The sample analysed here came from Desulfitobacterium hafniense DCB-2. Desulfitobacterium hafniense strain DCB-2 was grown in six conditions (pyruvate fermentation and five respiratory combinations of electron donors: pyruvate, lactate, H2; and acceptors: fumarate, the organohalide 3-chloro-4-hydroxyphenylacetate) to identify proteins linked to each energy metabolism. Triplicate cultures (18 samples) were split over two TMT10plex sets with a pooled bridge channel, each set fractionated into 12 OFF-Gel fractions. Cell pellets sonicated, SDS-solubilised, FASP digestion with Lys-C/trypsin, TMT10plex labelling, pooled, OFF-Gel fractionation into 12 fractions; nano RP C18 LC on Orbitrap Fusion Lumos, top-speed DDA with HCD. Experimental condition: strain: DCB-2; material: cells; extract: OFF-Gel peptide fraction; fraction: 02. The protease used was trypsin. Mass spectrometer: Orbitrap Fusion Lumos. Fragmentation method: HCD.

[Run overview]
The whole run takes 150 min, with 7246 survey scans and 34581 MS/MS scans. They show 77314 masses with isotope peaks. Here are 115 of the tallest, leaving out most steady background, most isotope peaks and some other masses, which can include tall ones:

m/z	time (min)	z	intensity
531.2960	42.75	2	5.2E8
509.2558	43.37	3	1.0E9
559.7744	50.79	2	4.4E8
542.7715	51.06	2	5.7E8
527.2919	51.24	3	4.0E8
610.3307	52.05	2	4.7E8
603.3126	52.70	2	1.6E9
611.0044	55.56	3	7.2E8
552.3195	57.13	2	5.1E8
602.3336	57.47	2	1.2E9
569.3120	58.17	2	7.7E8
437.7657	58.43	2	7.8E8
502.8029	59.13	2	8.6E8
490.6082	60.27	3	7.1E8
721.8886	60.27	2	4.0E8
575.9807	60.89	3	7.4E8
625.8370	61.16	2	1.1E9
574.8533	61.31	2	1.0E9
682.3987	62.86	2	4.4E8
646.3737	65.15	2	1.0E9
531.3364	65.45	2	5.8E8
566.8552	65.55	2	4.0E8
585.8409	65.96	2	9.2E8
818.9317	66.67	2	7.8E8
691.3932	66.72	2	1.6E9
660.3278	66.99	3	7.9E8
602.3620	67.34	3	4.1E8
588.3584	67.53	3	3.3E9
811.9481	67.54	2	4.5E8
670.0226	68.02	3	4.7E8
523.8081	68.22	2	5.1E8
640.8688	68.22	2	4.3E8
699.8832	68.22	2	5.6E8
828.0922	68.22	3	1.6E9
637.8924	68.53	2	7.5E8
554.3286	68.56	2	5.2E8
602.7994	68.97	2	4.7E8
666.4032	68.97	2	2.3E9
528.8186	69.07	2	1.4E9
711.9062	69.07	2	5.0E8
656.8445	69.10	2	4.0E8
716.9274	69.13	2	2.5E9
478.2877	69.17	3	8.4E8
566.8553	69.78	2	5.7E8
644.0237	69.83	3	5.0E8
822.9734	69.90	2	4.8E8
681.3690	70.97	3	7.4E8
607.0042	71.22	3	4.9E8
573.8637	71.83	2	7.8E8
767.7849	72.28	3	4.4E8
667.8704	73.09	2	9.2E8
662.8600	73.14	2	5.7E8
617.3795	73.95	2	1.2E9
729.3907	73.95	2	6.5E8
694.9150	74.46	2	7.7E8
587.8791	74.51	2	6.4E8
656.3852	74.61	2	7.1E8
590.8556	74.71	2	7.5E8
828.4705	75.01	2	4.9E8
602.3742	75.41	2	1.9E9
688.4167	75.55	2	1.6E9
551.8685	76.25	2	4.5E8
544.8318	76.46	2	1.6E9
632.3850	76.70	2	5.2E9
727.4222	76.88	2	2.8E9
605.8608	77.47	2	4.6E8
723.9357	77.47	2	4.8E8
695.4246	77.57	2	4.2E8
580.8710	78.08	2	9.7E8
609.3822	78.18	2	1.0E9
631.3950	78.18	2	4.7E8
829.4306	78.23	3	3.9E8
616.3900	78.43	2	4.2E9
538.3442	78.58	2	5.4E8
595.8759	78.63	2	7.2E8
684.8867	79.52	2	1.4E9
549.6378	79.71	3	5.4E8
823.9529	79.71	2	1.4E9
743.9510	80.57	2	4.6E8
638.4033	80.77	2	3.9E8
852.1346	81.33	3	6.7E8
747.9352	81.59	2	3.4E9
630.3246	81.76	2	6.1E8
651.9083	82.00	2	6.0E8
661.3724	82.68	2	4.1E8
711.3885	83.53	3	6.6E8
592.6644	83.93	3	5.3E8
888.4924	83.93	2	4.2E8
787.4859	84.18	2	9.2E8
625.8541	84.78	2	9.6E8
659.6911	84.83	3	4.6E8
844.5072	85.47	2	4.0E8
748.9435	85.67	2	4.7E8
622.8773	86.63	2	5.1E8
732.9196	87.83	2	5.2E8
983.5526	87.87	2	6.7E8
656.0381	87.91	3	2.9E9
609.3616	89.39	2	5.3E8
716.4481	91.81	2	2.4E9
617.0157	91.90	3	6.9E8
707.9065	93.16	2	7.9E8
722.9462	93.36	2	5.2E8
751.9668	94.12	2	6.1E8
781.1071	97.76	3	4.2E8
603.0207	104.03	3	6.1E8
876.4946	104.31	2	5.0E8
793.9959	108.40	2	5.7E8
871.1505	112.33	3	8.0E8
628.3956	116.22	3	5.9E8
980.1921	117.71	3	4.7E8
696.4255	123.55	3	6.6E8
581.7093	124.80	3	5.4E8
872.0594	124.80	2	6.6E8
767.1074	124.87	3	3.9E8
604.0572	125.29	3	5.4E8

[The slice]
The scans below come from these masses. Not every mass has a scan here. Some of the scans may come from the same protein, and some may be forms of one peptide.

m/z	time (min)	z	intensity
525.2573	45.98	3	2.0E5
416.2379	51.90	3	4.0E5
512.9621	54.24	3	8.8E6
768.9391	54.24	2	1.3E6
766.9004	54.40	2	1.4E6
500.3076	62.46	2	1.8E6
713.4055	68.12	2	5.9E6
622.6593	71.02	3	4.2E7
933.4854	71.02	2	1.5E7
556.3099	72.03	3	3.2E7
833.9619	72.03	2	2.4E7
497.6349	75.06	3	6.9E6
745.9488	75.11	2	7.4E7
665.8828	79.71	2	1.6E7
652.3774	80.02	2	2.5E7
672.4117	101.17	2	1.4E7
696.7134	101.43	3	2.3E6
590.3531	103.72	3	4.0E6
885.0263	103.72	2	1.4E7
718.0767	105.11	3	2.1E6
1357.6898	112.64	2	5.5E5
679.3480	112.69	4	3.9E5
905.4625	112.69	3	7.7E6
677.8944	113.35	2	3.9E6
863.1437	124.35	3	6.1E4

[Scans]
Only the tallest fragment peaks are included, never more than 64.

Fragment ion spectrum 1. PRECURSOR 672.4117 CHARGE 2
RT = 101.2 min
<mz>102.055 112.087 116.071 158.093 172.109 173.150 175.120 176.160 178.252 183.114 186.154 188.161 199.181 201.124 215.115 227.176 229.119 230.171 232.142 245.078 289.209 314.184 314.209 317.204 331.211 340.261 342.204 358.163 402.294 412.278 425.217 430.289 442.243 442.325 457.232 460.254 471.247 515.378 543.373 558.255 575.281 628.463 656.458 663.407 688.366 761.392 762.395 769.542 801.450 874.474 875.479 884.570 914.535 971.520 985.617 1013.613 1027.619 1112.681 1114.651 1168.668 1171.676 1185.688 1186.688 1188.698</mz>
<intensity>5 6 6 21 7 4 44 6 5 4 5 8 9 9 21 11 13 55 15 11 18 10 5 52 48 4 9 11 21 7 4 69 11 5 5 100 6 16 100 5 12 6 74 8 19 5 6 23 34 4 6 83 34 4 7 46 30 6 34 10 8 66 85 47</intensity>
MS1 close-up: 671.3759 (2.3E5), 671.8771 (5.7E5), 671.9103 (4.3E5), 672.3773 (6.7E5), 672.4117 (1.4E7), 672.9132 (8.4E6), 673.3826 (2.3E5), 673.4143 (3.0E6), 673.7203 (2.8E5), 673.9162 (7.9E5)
Ion assignments: 102.055 imm E, 112.087 imm R-NH3, 158.093 y1-NH3, 175.120 y1, 199.181 int(LI-CO), 201.124 int(LD-CO), 215.115 y2-NH3, 227.176 int(LI), 229.119 int(LD), 230.171 cleaved tag, 232.142 y2, 245.078 int(DE), 289.209 a1, 314.184 y3-NH3, 317.204 b1, 331.211 y3, 340.261 int(LII), 342.204 int(ILD), 358.163 int(LDE), 402.294 a2, 412.278 b2-H2O, 430.289 b2, 442.243 y4-H2O, 457.232 int(LDEV), 460.254 y4, 471.247 int(ILDE), 515.378 a3, 543.373 b3, 558.255 y5-NH3, 575.281 y5, 628.463 a4, 656.458 b4, 663.407 precursor-H2O 2+, 688.366 y6, 769.542 b5, 801.450 y7, 884.570 b6, 914.535 y8, 985.617 a7, 1013.613 b7, 1027.619 y9, 1112.681 b8
Top candidate: (+229.16)-SLIILDEVGR, almost certain, 99%
Protein: DNA mismatch repair protein MutS (mutS, B8FWE9)

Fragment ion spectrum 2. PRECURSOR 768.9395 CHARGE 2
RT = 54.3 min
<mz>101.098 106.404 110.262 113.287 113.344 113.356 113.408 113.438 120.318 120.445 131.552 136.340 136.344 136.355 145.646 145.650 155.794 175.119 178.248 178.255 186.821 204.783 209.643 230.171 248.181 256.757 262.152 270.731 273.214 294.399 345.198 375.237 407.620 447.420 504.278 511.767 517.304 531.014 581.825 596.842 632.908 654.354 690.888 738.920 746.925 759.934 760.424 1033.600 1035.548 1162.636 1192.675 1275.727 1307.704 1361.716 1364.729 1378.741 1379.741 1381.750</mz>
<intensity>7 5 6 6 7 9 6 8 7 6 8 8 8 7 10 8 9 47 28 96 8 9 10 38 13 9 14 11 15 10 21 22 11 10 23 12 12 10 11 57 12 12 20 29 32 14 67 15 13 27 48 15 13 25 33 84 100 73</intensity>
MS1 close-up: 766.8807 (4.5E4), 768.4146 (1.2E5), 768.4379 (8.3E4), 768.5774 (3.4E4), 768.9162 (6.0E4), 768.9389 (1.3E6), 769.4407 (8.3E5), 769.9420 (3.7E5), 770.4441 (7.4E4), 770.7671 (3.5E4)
Ion assignments: 175.119 y1, 230.171 cleaved tag, 262.152 y2, 345.198 b1, 375.237 y3, 504.278 y4, 517.304 b5 2+, 581.825 b6 2+, 596.842 y8 2+, 759.934 precursor-H2O 2+, 760.424 precursor-NH3 2+, 1033.600 b5, 1162.636 b6, 1192.675 y8, 1275.727 b7
Top candidate: (+229.16)-DTTK(+229.16)EELSR, highly likely, 95%
Protein: ABC transporter related (Dhaf_2258, B8FSS8)

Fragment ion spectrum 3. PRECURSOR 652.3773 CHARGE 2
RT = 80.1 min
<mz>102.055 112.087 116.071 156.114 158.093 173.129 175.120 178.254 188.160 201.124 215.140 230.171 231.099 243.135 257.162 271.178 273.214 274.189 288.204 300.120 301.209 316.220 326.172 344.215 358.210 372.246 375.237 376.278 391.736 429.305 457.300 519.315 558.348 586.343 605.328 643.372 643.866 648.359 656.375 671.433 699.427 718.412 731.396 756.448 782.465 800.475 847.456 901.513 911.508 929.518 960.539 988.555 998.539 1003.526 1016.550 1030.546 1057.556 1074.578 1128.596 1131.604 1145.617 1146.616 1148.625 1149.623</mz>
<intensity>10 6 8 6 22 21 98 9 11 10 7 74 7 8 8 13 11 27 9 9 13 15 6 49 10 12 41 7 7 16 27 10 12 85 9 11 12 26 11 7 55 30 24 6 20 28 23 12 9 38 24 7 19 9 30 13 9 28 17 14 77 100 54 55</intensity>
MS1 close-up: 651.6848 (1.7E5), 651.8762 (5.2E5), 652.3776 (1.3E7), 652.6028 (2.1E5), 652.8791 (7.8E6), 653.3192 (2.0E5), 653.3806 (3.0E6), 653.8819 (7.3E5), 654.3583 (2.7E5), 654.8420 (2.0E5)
Ion assignments: 102.055 imm E, 112.087 imm R-NH3, 158.093 y1-NH3, 173.129 int(SI-CO), 175.120 y1, 201.124 int(SI), 215.140 int(LT), 230.171 cleaved tag, 231.099 int(TE), 243.135 int(LE), 271.178 y2-NH3, 288.204 y2, 316.220 a1, 344.215 b1, 358.210 y3-NH3, 375.237 y3, 429.305 a2, 457.300 b2, 558.348 a3, 586.343 b3, 605.328 y5, 643.372 precursor-H2O 2+, 643.866 precursor-NH3 2+, 671.433 a4, 699.427 b4, 718.412 y6, 782.465 b5-H2O, 800.475 b5, 847.456 y7, 911.508 b6-H2O, 929.518 b6, 960.539 y8, 988.555 a7, 998.539 b7-H2O, 1016.550 b7
Top candidate: (+229.16)-NLELTESIR, almost certain, 99%
Protein: DNA mismatch repair protein MutS (mutS, B8FWE9)

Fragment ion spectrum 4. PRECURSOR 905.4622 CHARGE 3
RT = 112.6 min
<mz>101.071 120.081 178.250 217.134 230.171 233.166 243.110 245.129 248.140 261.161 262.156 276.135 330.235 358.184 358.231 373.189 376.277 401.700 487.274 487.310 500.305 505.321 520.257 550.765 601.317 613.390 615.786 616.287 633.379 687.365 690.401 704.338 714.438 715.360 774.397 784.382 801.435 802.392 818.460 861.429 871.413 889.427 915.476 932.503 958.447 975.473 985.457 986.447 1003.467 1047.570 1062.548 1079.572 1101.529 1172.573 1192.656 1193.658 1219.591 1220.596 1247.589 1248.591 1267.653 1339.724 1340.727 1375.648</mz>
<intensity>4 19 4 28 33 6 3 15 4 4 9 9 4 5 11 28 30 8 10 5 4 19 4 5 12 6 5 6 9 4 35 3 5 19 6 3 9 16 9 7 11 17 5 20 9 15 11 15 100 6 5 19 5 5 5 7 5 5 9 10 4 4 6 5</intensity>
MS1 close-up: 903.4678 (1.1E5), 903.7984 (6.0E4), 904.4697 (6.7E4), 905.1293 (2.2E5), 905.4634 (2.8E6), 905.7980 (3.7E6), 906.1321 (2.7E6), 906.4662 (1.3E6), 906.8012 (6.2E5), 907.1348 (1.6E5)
Ion assignments: 101.071 imm Q, 120.081 imm F, 217.134 int(PF-CO), 230.171 cleaved tag, 233.166 int(FL-CO), 243.110 int(NQ), 245.129 int(PF), 248.140 int(FQ-CO), 261.161 int(FL), 276.135 int(FQ), 330.235 a1, 358.231 b1, 373.189 int(PFQ), 376.277 y1, 487.274 b2, 487.310 y2-H2O, 505.321 y2, 520.257 int(PFQF), 601.317 b3, 633.379 y3, 687.365 a4, 690.401 y4, 715.360 b4, 774.397 a5, 784.382 b5-H2O, 801.435 y5-NH3, 802.392 b5, 818.460 y5, 861.429 a6, 871.413 b6-H2O, 889.427 b6, 915.476 y6-NH3, 932.503 y6, 975.473 a7, 985.457 b7-H2O, 986.447 b7-NH3, 1003.467 b7, 1062.548 y7-NH3, 1079.572 y7, 1192.656 y8, 1193.658 y8 isotope, 1219.591 a9, 1220.596 a9 isotope, 1247.589 b9, 1248.591 b9 isotope, 1339.724 y9, 1340.727 y9 isotope, 1375.648 b10
Top candidate: (+229.16)-QENNSSNPFQFLFNQGQEK(+229.16), almost certain, 99%
Protein: ATP-dependent protease ATPase subunit HslU (hslU, B8FRG8)

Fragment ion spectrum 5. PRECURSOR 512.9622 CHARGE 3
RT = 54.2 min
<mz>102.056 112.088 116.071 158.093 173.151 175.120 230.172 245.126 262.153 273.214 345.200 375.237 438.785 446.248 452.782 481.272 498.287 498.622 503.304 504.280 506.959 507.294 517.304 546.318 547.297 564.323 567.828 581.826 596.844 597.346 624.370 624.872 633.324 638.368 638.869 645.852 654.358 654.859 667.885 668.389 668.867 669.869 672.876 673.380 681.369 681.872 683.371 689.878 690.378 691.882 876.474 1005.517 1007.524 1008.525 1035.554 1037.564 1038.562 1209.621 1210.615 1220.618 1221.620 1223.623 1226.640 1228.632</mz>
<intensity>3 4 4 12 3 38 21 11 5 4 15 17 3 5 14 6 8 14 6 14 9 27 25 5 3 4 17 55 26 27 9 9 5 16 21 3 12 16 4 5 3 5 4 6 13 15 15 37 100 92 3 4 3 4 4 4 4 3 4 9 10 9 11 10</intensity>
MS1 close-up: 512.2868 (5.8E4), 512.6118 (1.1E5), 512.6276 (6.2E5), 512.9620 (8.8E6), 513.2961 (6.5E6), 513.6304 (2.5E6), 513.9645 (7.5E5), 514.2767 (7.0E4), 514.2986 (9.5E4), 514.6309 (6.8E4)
Same neutral mass as scan 2, at another charge and at about the same time. Shared peaks include scan 2's b1, b5 2+, b6 2+, y1, y2, y3, y4 and y8 2+.
Ion assignments: 102.056 imm E, 112.088 imm R-NH3, 158.093 y1-NH3, 175.120 y1, 230.172 cleaved tag, 245.126 y2-NH3, 262.153 y2, 345.200 b1, 375.237 y3, 446.248 b2, 452.782 b4 2+, 504.280 y4, 506.959 precursor-H2O 3+, 517.304 b5 2+, 546.318 y7 2+, 547.297 b3, 581.826 b6 2+, 596.844 y8 2+, 597.346 y8 2+ isotope, 633.324 y5, 638.368 b7 2+, 638.869 b7 2+ isotope, 672.876 b8-H2O 2+, 673.380 b8-H2O 2+ isotope
Top candidate: (+229.16)-DTTK(+229.16)EELSR, almost certain, 99%
Protein: ABC transporter related (Dhaf_2258, B8FSS8)

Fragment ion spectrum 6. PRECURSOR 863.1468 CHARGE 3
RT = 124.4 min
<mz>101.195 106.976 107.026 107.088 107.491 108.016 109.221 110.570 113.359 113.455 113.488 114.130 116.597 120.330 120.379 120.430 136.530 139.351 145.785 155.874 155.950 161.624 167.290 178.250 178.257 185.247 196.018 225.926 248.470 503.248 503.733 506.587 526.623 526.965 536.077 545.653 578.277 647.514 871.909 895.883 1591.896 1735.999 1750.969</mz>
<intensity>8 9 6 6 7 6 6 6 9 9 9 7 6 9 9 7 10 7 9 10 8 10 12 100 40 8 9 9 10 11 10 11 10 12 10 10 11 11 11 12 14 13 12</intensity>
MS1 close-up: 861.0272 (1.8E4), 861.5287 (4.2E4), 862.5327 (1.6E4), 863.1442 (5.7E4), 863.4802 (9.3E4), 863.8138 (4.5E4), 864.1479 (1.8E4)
Ion assignments: nothing assigned
Top candidate: no peptide assigned

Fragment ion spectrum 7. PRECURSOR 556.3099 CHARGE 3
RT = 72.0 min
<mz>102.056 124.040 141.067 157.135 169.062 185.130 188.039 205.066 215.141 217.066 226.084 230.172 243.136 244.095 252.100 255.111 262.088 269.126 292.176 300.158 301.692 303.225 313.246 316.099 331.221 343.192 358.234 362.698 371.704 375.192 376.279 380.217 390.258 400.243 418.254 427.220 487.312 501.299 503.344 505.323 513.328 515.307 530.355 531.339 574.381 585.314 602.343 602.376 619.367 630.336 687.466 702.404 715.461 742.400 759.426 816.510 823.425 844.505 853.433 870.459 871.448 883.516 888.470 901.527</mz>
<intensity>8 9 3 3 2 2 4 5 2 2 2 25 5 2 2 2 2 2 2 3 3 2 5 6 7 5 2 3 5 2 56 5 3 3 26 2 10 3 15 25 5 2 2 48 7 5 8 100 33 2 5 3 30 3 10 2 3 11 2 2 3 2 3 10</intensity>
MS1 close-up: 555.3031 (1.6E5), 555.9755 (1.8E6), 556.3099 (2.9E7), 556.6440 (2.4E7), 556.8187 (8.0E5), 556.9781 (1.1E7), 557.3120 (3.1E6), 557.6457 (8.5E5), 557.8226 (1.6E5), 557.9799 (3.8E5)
Ion assignments: 102.056 imm E, 157.135 int(IA-CO), 185.130 int(IA), 205.066 int(GM(+15.99)), 215.141 int(LE-CO), 226.084 int(NE-H2O), 230.172 cleaved tag, 243.136 int(LE), 244.095 int(NE), 262.088 int(M(+15.99)N), 300.158 int(LEG), 303.225 a1, 331.221 b1, 375.192 y4-NH3 2+, 376.279 y1, 390.258 a2, 400.243 b2-H2O, 418.254 b2, 487.312 y2-H2O, 503.344 a3, 505.323 y2, 513.328 b3-H2O, 531.339 b3, 574.381 a4, 602.343 y3-NH3, 602.376 b4, 619.367 y3, 687.466 a5, 702.404 y4-CH4SO, 715.461 b5, 759.426 y5-CH4SO, 816.510 a6, 823.425 y5, 844.505 b6, 883.516 b7-H2O, 888.470 y6-CH4SO, 901.527 b7
Top candidate: (+229.16)-TSIALEGM(+15.99)NEK(+229.16), almost certain, 99%
Protein: Flagellar protein FliL (Dhaf_4144, B8FTR0)

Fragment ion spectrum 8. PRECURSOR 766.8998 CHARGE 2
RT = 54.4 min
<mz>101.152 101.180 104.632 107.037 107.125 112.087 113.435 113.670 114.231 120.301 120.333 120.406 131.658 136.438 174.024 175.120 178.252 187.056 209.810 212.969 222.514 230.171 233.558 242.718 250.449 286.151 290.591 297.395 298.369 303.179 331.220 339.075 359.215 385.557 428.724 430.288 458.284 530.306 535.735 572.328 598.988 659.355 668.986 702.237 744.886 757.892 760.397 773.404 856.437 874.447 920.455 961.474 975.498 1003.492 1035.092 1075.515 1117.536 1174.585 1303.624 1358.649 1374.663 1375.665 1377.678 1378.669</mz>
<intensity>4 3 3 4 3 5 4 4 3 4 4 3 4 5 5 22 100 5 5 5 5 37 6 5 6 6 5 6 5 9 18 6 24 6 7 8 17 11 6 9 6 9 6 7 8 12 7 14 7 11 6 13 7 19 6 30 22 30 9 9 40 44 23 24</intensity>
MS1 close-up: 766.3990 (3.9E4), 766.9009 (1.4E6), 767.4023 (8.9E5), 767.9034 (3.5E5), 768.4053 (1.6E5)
Ion assignments: 112.087 imm R-NH3, 175.120 y1, 230.171 cleaved tag, 286.151 y3-NH3, 303.179 y3, 331.220 a1, 359.215 b1, 430.288 a2, 458.284 b2, 530.306 y5, 572.328 b3, 659.355 b4, 757.892 precursor-H2O 2+, 760.397 y7, 773.404 b5, 856.437 b6-H2O, 874.447 b6, 961.474 y9, 975.498 a7, 1003.492 b7, 1075.515 y10, 1117.536 b8, 1174.585 y11
Top candidate: (+229.16)-EVNSNTENIGAR, almost certain, 99%
Protein: ATP-dependent protease ATPase subunit HslU (hslU, B8FRG8)

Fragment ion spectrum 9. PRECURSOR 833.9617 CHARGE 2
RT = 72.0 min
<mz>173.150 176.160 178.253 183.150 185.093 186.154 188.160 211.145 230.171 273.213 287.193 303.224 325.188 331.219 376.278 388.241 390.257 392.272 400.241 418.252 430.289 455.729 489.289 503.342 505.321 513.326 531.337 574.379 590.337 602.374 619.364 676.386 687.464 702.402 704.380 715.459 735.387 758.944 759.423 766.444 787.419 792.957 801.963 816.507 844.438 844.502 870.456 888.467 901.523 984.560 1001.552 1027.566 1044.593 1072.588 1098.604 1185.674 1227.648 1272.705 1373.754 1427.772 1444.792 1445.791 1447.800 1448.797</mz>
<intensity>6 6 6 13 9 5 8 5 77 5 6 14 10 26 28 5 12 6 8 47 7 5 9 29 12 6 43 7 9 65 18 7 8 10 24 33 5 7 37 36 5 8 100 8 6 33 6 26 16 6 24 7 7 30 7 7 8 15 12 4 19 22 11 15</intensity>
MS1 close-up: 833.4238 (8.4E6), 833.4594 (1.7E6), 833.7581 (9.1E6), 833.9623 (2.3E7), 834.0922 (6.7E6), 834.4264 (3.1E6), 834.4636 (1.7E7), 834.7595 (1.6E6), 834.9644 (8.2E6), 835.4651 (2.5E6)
Same neutral mass as scan 7, in a different charge state and at about the same time. Recurring here: scan 7's b3, b4, b5, b6, b7, y1, y2 and y3.
Ion assignments: 230.171 cleaved tag, 303.224 a1, 331.219 b1, 376.278 y1, 390.257 a2, 400.241 b2-H2O, 418.252 b2, 503.342 a3, 505.321 y2, 513.326 b3-H2O, 531.337 b3, 574.379 a4, 602.374 b4, 619.364 y3, 687.464 a5, 702.402 y4-CH4SO, 715.459 b5, 759.423 y5-CH4SO, 801.963 precursor-CH4SO 2+, 816.507 a6, 844.502 b6, 888.467 y6-CH4SO, 901.523 b7, 984.560 b8-CH4SO, 1001.552 y7-CH4SO, 1072.588 y8-CH4SO, 1098.604 b9-CH4SO, 1185.674 y9-CH4SO, 1227.648 b10-CH4SO, 1272.705 y10-CH4SO
Top candidate: (+229.16)-TSIALEGM(+15.99)NEK(+229.16), almost certain, 99%
Protein: Flagellar protein FliL (Dhaf_4144, B8FTR0)

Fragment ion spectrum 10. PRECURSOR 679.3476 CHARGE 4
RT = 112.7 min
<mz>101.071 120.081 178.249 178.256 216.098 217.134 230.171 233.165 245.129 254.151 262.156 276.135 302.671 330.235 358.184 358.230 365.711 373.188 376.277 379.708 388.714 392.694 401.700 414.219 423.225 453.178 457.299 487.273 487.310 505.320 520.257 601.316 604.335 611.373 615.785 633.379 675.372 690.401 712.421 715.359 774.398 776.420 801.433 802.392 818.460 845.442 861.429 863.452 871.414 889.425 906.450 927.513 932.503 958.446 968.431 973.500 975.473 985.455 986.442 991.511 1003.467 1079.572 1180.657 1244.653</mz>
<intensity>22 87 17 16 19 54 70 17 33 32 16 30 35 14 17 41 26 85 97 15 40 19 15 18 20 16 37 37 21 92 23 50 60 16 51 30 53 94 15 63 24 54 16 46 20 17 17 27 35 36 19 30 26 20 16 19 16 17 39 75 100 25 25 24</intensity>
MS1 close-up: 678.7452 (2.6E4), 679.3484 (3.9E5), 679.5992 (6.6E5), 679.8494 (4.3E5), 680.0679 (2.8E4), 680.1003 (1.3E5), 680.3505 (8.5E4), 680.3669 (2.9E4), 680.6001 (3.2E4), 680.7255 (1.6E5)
The same neutral mass as scan 4, in a different charge state and at about the same time. Shared peaks include scan 4's b7, y1, y2, y3, y4, y5, y6 and y7.
Ion assignments: 101.071 imm Q, 120.081 imm F, 217.134 int(PF-CO), 230.171 cleaved tag, 245.129 int(PF), 276.135 int(FQ), 330.235 a1, 358.230 b1, 373.188 int(PFQ), 376.277 y1, 487.273 b2, 487.310 y2-H2O, 505.320 y2, 520.257 int(PFQF), 601.316 b3, 633.379 y3, 690.401 y4, 715.359 b4, 774.398 a5, 801.433 y5-NH3, 802.392 b5, 818.460 y5, 861.429 a6, 871.414 b6-H2O, 889.425 b6, 932.503 y6, 975.473 a7, 985.455 b7-H2O, 986.442 b7-NH3, 991.511 y15-H2O 2+, 1003.467 b7, 1079.572 y7
Top candidate: (+229.16)-QENNSSNPFQFLFNQGQEK(+229.16), almost certain, 99%
Protein: ATP-dependent protease ATPase subunit HslU (hslU, B8FRG8)

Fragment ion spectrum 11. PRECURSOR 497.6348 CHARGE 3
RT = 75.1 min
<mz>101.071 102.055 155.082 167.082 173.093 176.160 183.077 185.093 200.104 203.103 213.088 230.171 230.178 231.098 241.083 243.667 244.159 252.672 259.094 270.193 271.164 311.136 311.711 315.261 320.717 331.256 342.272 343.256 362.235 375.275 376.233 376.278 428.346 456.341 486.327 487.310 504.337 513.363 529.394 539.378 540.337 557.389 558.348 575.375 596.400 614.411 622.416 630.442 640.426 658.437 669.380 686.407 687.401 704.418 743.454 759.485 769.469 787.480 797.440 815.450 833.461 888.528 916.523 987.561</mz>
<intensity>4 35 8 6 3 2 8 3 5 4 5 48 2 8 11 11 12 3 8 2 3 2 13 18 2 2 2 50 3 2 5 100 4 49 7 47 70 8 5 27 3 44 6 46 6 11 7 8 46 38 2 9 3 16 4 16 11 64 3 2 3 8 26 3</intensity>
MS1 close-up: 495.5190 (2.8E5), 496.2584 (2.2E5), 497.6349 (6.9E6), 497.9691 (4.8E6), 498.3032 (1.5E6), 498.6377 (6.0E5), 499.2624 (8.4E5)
Ion assignments: 101.071 imm Q, 102.055 imm E, 185.093 int(TT-H2O), 200.104 int(AQ), 203.103 int(TT), 213.088 int(TE-H2O), 230.171 cleaved tag, 231.098 int(TE), 241.083 int(EE-H2O), 244.159 y2-NH3 2+, 252.672 y2 2+, 259.094 int(EE), 315.261 a1, 343.256 b1, 376.278 y1, 428.346 a2, 456.341 b2, 486.327 y2-H2O, 487.310 y2-NH3, 504.337 y2, 529.394 a3, 539.378 b3-H2O, 557.389 b3, 558.348 y3-NH3, 575.375 y3, 630.442 a4, 640.426 b4-H2O, 658.437 b4, 686.407 y4-H2O, 704.418 y4, 759.485 a5, 769.469 b5-H2O, 787.480 b5, 815.450 y5-H2O, 833.461 y5, 888.528 a6, 916.523 b6, 987.561 b7
Top candidate: (+229.16)-ILTTEEAQK(+229.16), almost certain, 99%
Protein: ATP-dependent protease ATPase subunit HslU (hslU, B8FRG8)

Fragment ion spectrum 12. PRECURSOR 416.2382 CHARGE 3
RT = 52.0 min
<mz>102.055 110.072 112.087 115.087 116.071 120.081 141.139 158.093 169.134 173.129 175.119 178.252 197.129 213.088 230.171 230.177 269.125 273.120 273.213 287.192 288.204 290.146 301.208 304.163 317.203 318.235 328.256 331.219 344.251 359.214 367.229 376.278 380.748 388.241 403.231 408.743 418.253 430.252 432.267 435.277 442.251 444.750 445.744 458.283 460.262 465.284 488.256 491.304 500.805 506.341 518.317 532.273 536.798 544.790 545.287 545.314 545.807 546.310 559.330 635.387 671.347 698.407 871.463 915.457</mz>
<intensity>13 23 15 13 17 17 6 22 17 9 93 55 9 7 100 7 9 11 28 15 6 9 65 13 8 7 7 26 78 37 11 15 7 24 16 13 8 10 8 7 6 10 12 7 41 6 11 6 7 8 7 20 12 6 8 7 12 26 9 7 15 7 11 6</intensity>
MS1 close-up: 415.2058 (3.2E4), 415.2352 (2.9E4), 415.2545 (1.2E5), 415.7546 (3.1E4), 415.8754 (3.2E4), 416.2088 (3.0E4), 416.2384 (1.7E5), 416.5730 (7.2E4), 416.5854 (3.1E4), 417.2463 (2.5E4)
Ion assignments: 102.055 imm E, 112.087 imm R-NH3, 158.093 y1-NH3, 175.119 y1, 230.171 cleaved tag, 273.120 y2-NH3, 290.146 y2, 331.219 a1, 359.214 b1, 403.231 y3, 432.267 a2, 442.251 b2-H2O, 444.750 y7 2+, 460.262 b2, 532.273 y4, 536.798 b7 2+, 559.330 b3, 671.347 y5-NH3, 698.407 b4-NH3, 871.463 y7-NH3
Top candidate: (+229.16)-ETVRELDR, almost certain, 99%
Protein: ATP-dependent protease ATPase subunit HslU (hslU, B8FRG8)

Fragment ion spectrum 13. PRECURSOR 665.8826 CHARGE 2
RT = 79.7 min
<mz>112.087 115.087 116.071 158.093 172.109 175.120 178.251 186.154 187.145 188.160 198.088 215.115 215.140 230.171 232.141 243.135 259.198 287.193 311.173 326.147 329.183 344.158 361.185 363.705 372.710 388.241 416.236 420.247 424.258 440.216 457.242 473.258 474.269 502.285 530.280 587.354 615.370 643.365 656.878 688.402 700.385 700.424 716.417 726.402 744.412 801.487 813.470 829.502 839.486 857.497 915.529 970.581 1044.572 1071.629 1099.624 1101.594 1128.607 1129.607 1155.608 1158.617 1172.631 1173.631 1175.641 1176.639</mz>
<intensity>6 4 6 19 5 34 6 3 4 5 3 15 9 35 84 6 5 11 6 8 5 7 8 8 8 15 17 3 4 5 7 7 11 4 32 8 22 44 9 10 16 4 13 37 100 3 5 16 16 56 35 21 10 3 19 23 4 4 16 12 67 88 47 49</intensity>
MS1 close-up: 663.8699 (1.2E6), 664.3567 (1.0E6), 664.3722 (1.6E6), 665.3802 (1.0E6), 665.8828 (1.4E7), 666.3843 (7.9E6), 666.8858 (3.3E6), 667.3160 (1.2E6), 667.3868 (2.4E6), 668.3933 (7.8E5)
Ion assignments: 112.087 imm R-NH3, 158.093 y1-NH3, 175.120 y1, 187.145 int(LT-CO), 215.115 y2-NH3, 215.140 int(LT), 230.171 cleaved tag, 232.141 y2, 243.135 int(IE), 259.198 a1, 287.193 b1, 329.183 int(GGLT), 344.158 y3-NH3, 361.185 y3, 388.241 a2, 416.236 b2, 457.242 y4-NH3, 473.258 b3, 474.269 y4, 502.285 a4, 530.280 b4, 587.354 y5, 615.370 a5, 643.365 b5, 656.878 precursor-H2O 2+, 688.402 y6, 716.417 a6, 726.402 b6-H2O, 744.412 b6, 801.487 y7, 829.502 a7, 839.486 b7-H2O, 857.497 b7, 915.529 y9, 970.581 b8, 1044.572 y10, 1071.629 a9, 1099.624 b9
Top candidate: (+229.16)-GEGGLTIIEGR, almost certain, 99%
Protein: DNA mismatch repair protein MutS (mutS, B8FWE9)

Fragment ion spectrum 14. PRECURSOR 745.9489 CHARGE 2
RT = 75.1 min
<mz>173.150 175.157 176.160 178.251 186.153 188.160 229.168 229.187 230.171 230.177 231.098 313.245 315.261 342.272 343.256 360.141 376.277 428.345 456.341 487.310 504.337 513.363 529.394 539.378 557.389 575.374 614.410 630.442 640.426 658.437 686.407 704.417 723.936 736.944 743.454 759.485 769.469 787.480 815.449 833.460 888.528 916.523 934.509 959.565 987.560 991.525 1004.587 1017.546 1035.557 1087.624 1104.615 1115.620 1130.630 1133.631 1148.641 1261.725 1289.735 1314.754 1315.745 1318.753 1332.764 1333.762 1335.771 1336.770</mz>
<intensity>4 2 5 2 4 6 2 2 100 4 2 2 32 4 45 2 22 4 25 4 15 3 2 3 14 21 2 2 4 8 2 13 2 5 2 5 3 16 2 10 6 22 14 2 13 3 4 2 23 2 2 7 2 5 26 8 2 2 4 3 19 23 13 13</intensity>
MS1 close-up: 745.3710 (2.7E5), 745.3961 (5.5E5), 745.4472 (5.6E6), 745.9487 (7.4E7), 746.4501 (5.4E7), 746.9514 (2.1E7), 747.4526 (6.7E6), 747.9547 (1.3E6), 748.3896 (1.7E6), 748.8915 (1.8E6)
Same neutral mass as scan 11, at another charge and at about the same time. Recurring here: that scan's b5, b6, b7, y1, y2, y3, y4 and y5.
Ion assignments: 230.171 cleaved tag, 231.098 int(TE), 315.261 a1, 343.256 b1, 360.141 int(TEE), 376.277 y1, 428.345 a2, 456.341 b2, 487.310 y2-NH3, 504.337 y2, 529.394 a3, 539.378 b3-H2O, 557.389 b3, 575.374 y3, 630.442 a4, 640.426 b4-H2O, 658.437 b4, 686.407 y4-H2O, 704.417 y4, 736.944 precursor-H2O 2+, 759.485 a5, 769.469 b5-H2O, 787.480 b5, 815.449 y5-H2O, 833.460 y5, 888.528 a6, 916.523 b6, 934.509 y6, 959.565 a7, 987.560 b7, 1017.546 y7-H2O, 1035.557 y7, 1087.624 a8, 1115.620 b8, 1130.630 y8-H2O, 1148.641 y8
Top candidate: (+229.16)-ILTTEEAQK(+229.16), almost certain, 99%
Protein: ATP-dependent protease ATPase subunit HslU (hslU, B8FRG8)

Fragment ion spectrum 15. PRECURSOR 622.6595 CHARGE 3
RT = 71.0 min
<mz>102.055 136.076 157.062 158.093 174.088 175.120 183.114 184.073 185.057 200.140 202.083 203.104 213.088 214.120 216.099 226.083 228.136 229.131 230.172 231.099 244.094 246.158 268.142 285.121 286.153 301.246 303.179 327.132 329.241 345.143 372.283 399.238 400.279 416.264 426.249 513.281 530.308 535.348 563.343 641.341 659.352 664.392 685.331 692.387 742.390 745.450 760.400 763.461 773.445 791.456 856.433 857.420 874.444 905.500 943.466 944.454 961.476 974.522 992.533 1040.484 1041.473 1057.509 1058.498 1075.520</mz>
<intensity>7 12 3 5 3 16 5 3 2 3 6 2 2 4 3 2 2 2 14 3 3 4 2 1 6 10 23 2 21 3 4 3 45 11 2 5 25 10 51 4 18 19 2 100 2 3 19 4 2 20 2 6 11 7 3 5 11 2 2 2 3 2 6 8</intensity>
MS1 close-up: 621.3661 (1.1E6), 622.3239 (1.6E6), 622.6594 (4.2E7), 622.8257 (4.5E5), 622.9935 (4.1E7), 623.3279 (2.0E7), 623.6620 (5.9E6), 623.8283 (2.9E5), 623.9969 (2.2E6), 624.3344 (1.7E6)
Compared with scan 8, this peptide measures about 333.17 Da heavier. Shared peaks include scan 8's y1, y3, y5, y7, y9 and y10. Moved by the same mass: that scan's b1 to 692.387 (b4 here), b2 to 791.456 (b5 here), b3 to 905.500 (b6 here), b4 to 992.533 (b7 here).
Ion assignments: 102.055 imm E, 136.076 imm Y, 158.093 y1-NH3, 174.088 int(NS-CO), 175.120 y1, 184.073 int(NS-H2O), 200.140 int(NI-CO), 202.083 int(NS), 203.104 int(TE-CO), 213.088 int(TE-H2O), 214.120 int(VN), 216.099 int(NT), 226.083 int(EN-H2O), 228.136 int(NI), 229.131 y2-NH3, 230.172 cleaved tag, 231.099 int(TE), 244.094 int(EN), 246.158 y2, 286.153 y3-NH3, 301.246 a1, 303.179 y3, 327.132 int(NTE-H2O), 329.241 b1, 345.143 int(NTE), 372.283 a2, 399.238 y4-NH3, 400.279 b2, 416.264 y4, 513.281 y5-NH3, 530.308 y5, 535.348 a3, 563.343 b3, 641.341 y6-H2O, 659.352 y6, 664.392 a4, 692.387 b4, 742.390 y7-H2O, 760.400 y7, 763.461 a5, 773.445 b5-H2O, 791.456 b5, 856.433 y8-H2O, 857.420 y8-NH3, 874.444 y8, 905.500 b6, 943.466 y9-H2O, 944.454 y9-NH3, 961.476 y9, 974.522 b7-H2O, 992.533 b7, 1057.509 y10-H2O, 1058.498 y10-NH3, 1075.520 y10
Top candidate: (+229.16)-VAYEVNSNTENIGAR, almost certain, 99%
Protein: ATP-dependent protease ATPase subunit HslU (hslU, B8FRG8)

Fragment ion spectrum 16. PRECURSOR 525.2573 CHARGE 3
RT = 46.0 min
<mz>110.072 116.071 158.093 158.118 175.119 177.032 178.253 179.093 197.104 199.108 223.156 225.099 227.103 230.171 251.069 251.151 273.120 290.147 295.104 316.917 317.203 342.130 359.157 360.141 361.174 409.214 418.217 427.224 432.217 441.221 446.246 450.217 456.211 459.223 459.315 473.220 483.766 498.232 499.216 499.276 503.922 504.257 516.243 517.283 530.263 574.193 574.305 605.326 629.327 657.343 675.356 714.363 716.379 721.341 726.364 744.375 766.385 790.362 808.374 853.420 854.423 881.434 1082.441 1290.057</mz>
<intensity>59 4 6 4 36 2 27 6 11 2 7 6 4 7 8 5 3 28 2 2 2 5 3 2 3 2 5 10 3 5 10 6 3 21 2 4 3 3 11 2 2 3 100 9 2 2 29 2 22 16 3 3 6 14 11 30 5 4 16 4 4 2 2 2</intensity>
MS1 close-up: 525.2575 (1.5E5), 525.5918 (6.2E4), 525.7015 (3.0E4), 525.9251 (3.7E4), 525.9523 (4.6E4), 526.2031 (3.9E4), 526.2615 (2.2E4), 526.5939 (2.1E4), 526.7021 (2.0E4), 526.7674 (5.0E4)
Ion assignments: 110.072 imm H, 158.093 y1-NH3, 175.119 y1, 197.104 int(SH-CO), 199.108 int(PE-CO), 223.156 int(HI-CO), 225.099 int(SH), 227.103 int(PE), 230.171 cleaved tag, 251.151 int(HI), 273.120 y2-NH3, 290.147 y2, 317.203 b1, 342.130 int(PED), 446.246 b2, 473.220 b7 2+, 498.232 y4-H2O, 499.216 y4-NH3, 499.276 b3-H2O, 503.922 precursor-CH4SO 3+, 504.257 precursor-CH4SO 3+ isotope, 516.243 y4, 517.283 b3, 574.305 b4, 629.327 y5, 657.343 b5-CH4SO, 721.341 b5, 744.375 b6-CH4SO, 766.385 y6, 790.362 b6-H2O, 808.374 b6, 853.420 y7, 881.434 b7-CH4SO
Top candidate: (+229.16)-SQ(+0.98)AGM(+15.99)SHIPEDR, almost certain, 99%
Protein: ABC transporter related (Dhaf_2258, B8FSS8)

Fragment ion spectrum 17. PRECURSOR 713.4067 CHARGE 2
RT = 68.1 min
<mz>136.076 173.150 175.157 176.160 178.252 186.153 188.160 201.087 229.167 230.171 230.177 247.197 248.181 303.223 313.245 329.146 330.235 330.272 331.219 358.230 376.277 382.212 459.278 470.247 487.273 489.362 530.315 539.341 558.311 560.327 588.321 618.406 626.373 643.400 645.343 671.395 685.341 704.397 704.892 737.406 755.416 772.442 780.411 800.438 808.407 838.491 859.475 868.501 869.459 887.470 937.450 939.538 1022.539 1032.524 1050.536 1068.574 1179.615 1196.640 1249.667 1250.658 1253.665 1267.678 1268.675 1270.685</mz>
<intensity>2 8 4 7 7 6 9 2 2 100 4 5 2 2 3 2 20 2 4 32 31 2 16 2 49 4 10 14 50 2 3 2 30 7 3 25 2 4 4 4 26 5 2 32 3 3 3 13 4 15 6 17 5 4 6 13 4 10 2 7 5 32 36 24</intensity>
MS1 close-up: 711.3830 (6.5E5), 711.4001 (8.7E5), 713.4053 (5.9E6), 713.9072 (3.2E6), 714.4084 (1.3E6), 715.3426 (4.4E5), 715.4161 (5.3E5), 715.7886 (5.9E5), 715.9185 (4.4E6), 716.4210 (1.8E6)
Ion assignments: 136.076 imm Y, 201.087 int(EA), 230.171 cleaved tag, 330.235 a1, 358.230 b1, 376.277 y1, 459.278 a2, 470.247 b2-NH3, 487.273 b2, 530.315 a3, 539.341 y2, 558.311 b3, 626.373 y3, 643.400 a4, 671.395 b4, 704.397 precursor-H2O 2+, 704.892 precursor-NH3 2+, 737.406 y4-H2O, 755.416 y4, 772.442 a5, 800.438 b5, 859.475 a6, 868.501 y5, 869.459 b6-H2O, 887.470 b6, 939.538 y6, 1022.539 a7, 1032.524 b7-H2O, 1050.536 b7, 1068.574 y7
Top candidate: (+229.16)-QEAIESYK(+229.16), almost certain, 99%
Protein: Tetratricopeptide TPR_2 repeat protein (Dhaf_3919, B8FSE6)

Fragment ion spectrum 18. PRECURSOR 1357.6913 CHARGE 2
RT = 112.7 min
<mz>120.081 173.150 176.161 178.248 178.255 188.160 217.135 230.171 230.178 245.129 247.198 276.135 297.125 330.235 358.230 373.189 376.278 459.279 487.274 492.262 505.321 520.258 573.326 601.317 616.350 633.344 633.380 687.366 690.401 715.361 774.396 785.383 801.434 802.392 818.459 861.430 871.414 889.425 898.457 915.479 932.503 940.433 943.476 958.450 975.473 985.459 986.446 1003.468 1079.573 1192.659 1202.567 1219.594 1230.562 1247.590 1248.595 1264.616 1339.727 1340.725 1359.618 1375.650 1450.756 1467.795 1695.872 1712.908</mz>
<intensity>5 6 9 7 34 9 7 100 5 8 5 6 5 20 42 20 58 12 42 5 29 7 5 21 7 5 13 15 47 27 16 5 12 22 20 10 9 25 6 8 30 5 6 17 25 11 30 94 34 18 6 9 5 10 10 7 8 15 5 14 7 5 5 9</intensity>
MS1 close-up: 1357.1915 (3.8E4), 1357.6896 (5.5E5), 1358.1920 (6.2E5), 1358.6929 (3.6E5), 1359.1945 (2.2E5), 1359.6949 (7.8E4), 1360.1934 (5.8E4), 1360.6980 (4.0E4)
Same neutral mass as scan 4, in a different charge state and at about the same time. The peaks in common include scan 4's y2, y3, y4, y5, y6, y7, y8 and y9.
Ion assignments: 120.081 imm F, 217.135 int(PF-CO), 230.171 cleaved tag, 245.129 int(PF), 276.135 int(FQ), 330.235 a1, 358.230 b1, 373.189 int(PFQ), 376.278 y1, 459.279 a2, 487.274 b2, 505.321 y2, 520.258 int(PFQF), 573.326 a3, 601.317 b3, 616.350 y3-NH3, 633.344 int(PFQFL), 633.380 y3, 687.366 a4, 690.401 y4, 715.361 b4, 774.396 a5, 801.434 y5-NH3, 802.392 b5, 818.459 y5, 861.430 a6, 871.414 b6-H2O, 889.425 b6, 915.479 y6-NH3, 932.503 y6, 975.473 a7, 985.459 b7-H2O, 986.446 b7-NH3, 1003.468 b7, 1079.573 y7, 1192.659 y8, 1219.594 a9, 1230.562 b9-NH3, 1247.590 b9, 1248.595 b9 isotope, 1339.727 y9, 1375.650 b10, 1450.756 y10-NH3, 1467.795 y10
Top candidate: (+229.16)-QENNSSNPFQFLFNQGQEK(+229.16), almost certain, 99%
Protein: ATP-dependent protease ATPase subunit HslU (hslU, B8FRG8)

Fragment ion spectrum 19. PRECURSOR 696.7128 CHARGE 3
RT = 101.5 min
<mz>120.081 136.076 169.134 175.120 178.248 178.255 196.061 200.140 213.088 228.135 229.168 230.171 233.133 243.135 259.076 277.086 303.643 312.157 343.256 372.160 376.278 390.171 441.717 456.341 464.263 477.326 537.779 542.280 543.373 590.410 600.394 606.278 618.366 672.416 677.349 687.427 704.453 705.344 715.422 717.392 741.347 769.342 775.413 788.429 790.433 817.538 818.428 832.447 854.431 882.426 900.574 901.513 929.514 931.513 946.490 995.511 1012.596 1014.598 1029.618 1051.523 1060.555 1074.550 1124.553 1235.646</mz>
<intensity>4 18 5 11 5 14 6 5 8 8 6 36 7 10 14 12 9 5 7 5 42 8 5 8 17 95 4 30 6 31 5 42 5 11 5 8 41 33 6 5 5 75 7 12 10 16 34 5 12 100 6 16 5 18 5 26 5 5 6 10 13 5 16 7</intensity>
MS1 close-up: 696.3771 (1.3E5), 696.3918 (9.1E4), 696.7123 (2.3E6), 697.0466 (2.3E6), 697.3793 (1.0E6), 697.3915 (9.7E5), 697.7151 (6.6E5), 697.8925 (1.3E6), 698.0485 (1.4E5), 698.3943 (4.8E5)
Ion assignments: 136.076 imm Y, 200.140 int(LN-CO), 228.135 int(LN), 230.171 cleaved tag, 243.135 int(IE), 259.076 int(EM(+15.99)-H2O), 277.086 int(EM(+15.99)), 372.160 int(IEM(+15.99)-H2O), 376.278 y1, 390.171 int(IEM(+15.99)), 477.326 y2, 542.280 b3-CH4SO, 590.410 y3, 606.278 b3, 687.427 y4-NH3, 704.453 y4, 705.344 b4-CH4SO, 741.347 a4, 769.342 b4, 790.433 y11-H2O 2+, 817.538 y5, 818.428 b5-CH4SO, 854.431 a5, 882.426 b5, 900.574 y6-CH4SO, 931.513 b6-CH4SO, 995.511 b6, 1029.618 y7-CH4SO, 1060.555 b7-CH4SO, 1124.553 b7
Top candidate: (+229.16)-M(+15.99)NDYIIEM(+15.99)LNITK(+229.16), almost certain, 99%
Protein: ABC transporter related (Dhaf_2258, B8FSS8)

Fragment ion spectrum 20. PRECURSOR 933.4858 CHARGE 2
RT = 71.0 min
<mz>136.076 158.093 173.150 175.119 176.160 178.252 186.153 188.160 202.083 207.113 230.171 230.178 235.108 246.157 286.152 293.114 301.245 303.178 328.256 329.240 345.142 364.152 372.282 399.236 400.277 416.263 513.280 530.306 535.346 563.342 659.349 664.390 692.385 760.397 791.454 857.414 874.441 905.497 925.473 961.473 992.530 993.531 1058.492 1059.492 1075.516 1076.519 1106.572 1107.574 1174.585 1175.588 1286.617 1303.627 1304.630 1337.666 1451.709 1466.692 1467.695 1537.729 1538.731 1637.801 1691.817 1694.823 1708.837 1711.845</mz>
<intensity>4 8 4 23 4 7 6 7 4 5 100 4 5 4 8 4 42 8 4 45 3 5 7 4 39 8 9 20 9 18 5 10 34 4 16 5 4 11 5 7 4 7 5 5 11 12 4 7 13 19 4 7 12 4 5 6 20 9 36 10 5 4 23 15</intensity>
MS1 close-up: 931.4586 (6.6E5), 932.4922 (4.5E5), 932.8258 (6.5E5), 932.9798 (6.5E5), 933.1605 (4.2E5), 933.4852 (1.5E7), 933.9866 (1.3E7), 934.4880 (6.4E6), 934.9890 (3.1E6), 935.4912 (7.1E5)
The same neutral mass as scan 15, in a different charge state and at about the same time. Recurring here: scan 15's y3, y4, y5, y6, y7, y8, y9 and y10.
Ion assignments: 136.076 imm Y, 158.093 y1-NH3, 175.119 y1, 202.083 int(NS), 207.113 int(AY-CO), 230.171 cleaved tag, 235.108 int(AY), 246.157 y2, 286.152 y3-NH3, 293.114 int(YE), 301.245 a1, 303.178 y3, 329.240 b1, 345.142 int(NTE), 364.152 int(AYE), 372.282 a2, 399.236 y4-NH3, 400.277 b2, 416.263 y4, 513.280 y5-NH3, 530.306 y5, 535.346 a3, 563.342 b3, 659.349 y6, 664.390 a4, 692.385 b4, 760.397 y7, 791.454 b5, 857.414 y8-NH3, 874.441 y8, 905.497 b6, 961.473 y9, 992.530 b7, 1058.492 y10-NH3, 1059.492 y10-NH3 isotope, 1075.516 y10, 1076.519 y10 isotope, 1106.572 b8, 1174.585 y11, 1303.627 y12, 1466.692 y13, 1537.729 y14
Top candidate: (+229.16)-VAYEVNSNTENIGAR, almost certain, 99%
Protein: ATP-dependent protease ATPase subunit HslU (hslU, B8FRG8)

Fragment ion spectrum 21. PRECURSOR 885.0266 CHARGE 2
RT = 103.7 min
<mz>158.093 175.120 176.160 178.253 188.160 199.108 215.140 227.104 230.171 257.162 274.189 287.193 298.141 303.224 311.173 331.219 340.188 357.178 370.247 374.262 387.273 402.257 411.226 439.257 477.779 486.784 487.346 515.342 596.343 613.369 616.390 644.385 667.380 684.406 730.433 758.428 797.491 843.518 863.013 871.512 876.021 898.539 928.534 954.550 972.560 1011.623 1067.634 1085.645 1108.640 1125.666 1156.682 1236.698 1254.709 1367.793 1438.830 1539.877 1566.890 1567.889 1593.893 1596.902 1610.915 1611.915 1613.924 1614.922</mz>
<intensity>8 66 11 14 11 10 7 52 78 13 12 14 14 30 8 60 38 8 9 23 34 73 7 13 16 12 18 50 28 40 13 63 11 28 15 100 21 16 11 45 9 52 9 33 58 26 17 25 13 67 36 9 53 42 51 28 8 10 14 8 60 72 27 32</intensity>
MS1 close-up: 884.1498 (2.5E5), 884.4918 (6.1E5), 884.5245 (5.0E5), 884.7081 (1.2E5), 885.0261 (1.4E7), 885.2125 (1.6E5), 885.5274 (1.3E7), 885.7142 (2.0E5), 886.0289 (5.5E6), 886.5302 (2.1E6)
Ion assignments: 158.093 y1-NH3, 175.120 y1, 199.108 int(PE-CO), 215.140 int(IT), 227.104 int(PE), 230.171 cleaved tag, 257.162 y2-NH3, 274.189 y2, 298.141 int(APE), 303.224 a1, 331.219 b1, 340.188 int(PEI), 357.178 int(LEN), 370.247 y3-NH3, 374.262 a2, 387.273 y3, 402.257 b2, 411.226 int(LAPE), 439.257 int(PEIV), 487.346 a3, 515.342 b3, 596.343 y5-NH3, 613.369 y5, 616.390 a4, 644.385 b4, 667.380 y6-NH3, 684.406 y6, 730.433 a5, 758.428 b5, 797.491 y7, 843.518 a6, 871.512 b6, 876.021 precursor-H2O 2+, 898.539 y8, 954.550 b7-H2O, 972.560 b7, 1011.623 y9, 1067.634 b8-H2O, 1085.645 b8, 1108.640 y10-NH3, 1125.666 y10, 1156.682 b9, 1236.698 b10-NH3, 1254.709 y11, 1367.793 y12, 1438.830 y13
Top candidate: (+229.16)-TALENITLAPEIVR, almost certain, 99%
Protein: ABC transporter related (Dhaf_4750, B8FYZ3)

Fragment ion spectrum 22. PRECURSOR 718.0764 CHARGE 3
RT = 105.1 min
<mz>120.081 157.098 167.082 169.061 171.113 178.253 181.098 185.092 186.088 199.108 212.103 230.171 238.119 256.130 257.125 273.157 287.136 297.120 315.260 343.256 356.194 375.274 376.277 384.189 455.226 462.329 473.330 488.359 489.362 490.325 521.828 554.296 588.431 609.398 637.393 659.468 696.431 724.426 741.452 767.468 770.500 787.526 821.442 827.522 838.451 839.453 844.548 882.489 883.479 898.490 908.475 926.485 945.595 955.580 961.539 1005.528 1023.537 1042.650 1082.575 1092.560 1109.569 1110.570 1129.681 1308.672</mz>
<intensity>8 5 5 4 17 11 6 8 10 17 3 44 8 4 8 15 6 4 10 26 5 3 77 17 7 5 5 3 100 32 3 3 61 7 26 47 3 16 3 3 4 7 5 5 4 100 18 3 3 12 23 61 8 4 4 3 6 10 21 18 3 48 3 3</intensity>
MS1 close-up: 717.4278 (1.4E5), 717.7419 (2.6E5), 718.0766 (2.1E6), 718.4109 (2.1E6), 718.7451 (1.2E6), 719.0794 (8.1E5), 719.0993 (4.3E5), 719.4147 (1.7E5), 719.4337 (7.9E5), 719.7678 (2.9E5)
Ion assignments: 120.081 imm F, 157.098 int(SP-CO), 167.082 int(SP-H2O), 171.113 int(AV), 181.098 int(PT-H2O), 185.092 int(SP), 186.088 int(GQ), 199.108 int(PT), 230.171 cleaved tag, 238.119 int(PTG-H2O), 256.130 int(PTG), 257.125 int(GQA), 287.136 int(TGQ), 315.260 a1, 343.256 b1, 356.194 int(GQAV), 376.277 y1, 384.189 int(PTGQ), 455.226 int(PTGQA), 462.329 a2, 489.362 y2, 490.325 b2, 521.828 y8 2+, 554.296 int(PTGQAV), 588.431 y3, 609.398 a3, 637.393 b3, 659.468 y4, 696.431 a4, 724.426 b4, 770.500 y5-NH3, 787.526 y5, 821.442 b5-H2O, 827.522 y6-NH3, 839.453 b5, 844.548 y6, 898.490 a6, 908.475 b6-H2O, 926.485 b6, 945.595 y7, 1005.528 b7-H2O, 1023.537 b7, 1042.650 y8, 1082.575 a8, 1092.560 b8-H2O, 1110.570 b8, 1129.681 y9, 1308.672 b10
Top candidate: (+229.16)-LFFSDSPSPTGQAVIK(+229.16), almost certain, 99%
Protein: Flagellar protein FliL (Dhaf_4144, B8FTR0)

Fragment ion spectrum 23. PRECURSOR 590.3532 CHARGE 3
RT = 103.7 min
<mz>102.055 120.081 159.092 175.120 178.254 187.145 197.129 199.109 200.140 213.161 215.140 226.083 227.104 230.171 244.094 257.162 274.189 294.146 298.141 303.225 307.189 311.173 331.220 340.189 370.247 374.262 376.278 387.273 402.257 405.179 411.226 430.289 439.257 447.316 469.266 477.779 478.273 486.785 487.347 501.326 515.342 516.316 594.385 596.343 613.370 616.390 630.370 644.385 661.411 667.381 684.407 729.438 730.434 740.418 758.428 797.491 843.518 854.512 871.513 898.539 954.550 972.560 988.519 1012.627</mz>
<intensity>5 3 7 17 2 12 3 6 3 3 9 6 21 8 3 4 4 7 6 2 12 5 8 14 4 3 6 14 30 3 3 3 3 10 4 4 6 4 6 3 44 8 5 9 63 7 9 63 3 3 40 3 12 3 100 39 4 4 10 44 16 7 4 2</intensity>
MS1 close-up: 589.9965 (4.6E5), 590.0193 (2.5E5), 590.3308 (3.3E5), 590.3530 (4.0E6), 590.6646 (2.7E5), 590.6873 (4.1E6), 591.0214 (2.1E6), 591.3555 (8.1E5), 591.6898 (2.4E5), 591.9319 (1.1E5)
The same neutral mass as scan 21, at another charge and at about the same time. The peaks in common include that scan's b7, y1, y2, y3, y5, y6, y7 and y8.
Ion assignments: 102.055 imm E, 175.120 y1, 187.145 int(IT-CO), 197.129 int(IT-H2O), 199.109 int(PE-CO), 213.161 int(IV), 215.140 int(IT), 226.083 int(EN-H2O), 227.104 int(PE), 230.171 cleaved tag, 244.094 int(EN), 257.162 y2-NH3, 274.189 y2, 298.141 int(APE), 303.225 a1, 307.189 y5 2+, 331.220 b1, 340.189 int(PEI), 370.247 y3-NH3, 374.262 a2, 387.273 y3, 402.257 b2, 411.226 int(LAPE), 439.257 int(PEIV), 487.347 a3, 515.342 b3, 516.316 y4, 596.343 y5-NH3, 613.370 y5, 616.390 a4, 644.385 b4, 667.381 y6-NH3, 684.407 y6, 730.434 a5, 740.418 b5-H2O, 758.428 b5, 797.491 y7, 843.518 a6, 871.513 b6, 898.539 y8, 954.550 b7-H2O, 972.560 b7
Top candidate: (+229.16)-TALENITLAPEIVR, almost certain, 99%
Protein: ABC transporter related (Dhaf_4750, B8FYZ3)

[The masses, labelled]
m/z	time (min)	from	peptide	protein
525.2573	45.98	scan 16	(+229.16)-SQ(+0.98)AGM(+15.99)SHIPEDR	ABC transporter related (B8FSS8)
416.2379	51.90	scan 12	(+229.16)-ETVRELDR	hslU
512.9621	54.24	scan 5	(+229.16)-DTTK(+229.16)EELSR	ABC transporter related (B8FSS8)
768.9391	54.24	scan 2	(+229.16)-DTTK(+229.16)EELSR	ABC transporter related (B8FSS8)
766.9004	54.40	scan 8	(+229.16)-EVNSNTENIGAR	hslU
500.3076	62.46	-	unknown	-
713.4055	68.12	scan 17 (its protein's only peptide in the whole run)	(+229.16)-QEAIESYK(+229.16)	Tetratricopeptide TPR_2 repeat protein (B8FSE6) (rests on one peptide)
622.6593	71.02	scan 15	(+229.16)-VAYEVNSNTENIGAR	hslU
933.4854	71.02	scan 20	(+229.16)-VAYEVNSNTENIGAR	hslU
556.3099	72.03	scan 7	(+229.16)-TSIALEGM(+15.99)NEK(+229.16)	Flagellar protein FliL (B8FTR0)
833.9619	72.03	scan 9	(+229.16)-TSIALEGM(+15.99)NEK(+229.16)	Flagellar protein FliL (B8FTR0)
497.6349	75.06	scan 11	(+229.16)-ILTTEEAQK(+229.16)	hslU
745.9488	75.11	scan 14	(+229.16)-ILTTEEAQK(+229.16)	hslU
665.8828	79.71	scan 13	(+229.16)-GEGGLTIIEGR	mutS
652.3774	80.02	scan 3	(+229.16)-NLELTESIR	mutS
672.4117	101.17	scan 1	(+229.16)-SLIILDEVGR	mutS
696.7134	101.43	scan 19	(+229.16)-M(+15.99)NDYIIEM(+15.99)LNITK(+229.16)	ABC transporter related (B8FSS8)
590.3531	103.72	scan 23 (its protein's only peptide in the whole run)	(+229.16)-TALENITLAPEIVR	ABC transporter related (B8FYZ3) (rests on one peptide)
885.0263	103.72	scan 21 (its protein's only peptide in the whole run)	(+229.16)-TALENITLAPEIVR	ABC transporter related (B8FYZ3) (rests on one peptide)
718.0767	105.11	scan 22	(+229.16)-LFFSDSPSPTGQAVIK(+229.16)	Flagellar protein FliL (B8FTR0)
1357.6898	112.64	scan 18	(+229.16)-QENNSSNPFQFLFNQGQEK(+229.16)	hslU
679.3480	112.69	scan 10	(+229.16)-QENNSSNPFQFLFNQGQEK(+229.16)	hslU
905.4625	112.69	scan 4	(+229.16)-QENNSSNPFQFLFNQGQEK(+229.16)	hslU
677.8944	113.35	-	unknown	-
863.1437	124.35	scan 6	unknown	-

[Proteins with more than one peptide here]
- Scans 1, 3 and 13: 3 peptides of DNA mismatch repair protein MutS (mutS, B8FWE9). These scans cover residues 258-266, 560-570 and 675-684 of its 850 residues.
- Scans 2, 5, 16 and 19: 3 peptides of ABC transporter related (Dhaf_2258, B8FSS8). These scans cover residues 1-13, 227-235 and 332-343 of its 514 residues.
- Scans 4, 8, 10, 11, 12, 14, 15, 18 and 20: 5 peptides of ATP-dependent protease ATPase subunit HslU (hslU, B8FRG8). These scans cover residues 8-15, 141-159, 238-246 and 393-407 of its 458 residues.
- Scans 7, 9 and 22: 2 peptides of Flagellar protein FliL (Dhaf_4144, B8FTR0). These scans cover residues 30-45 and 69-79 of its 142 residues.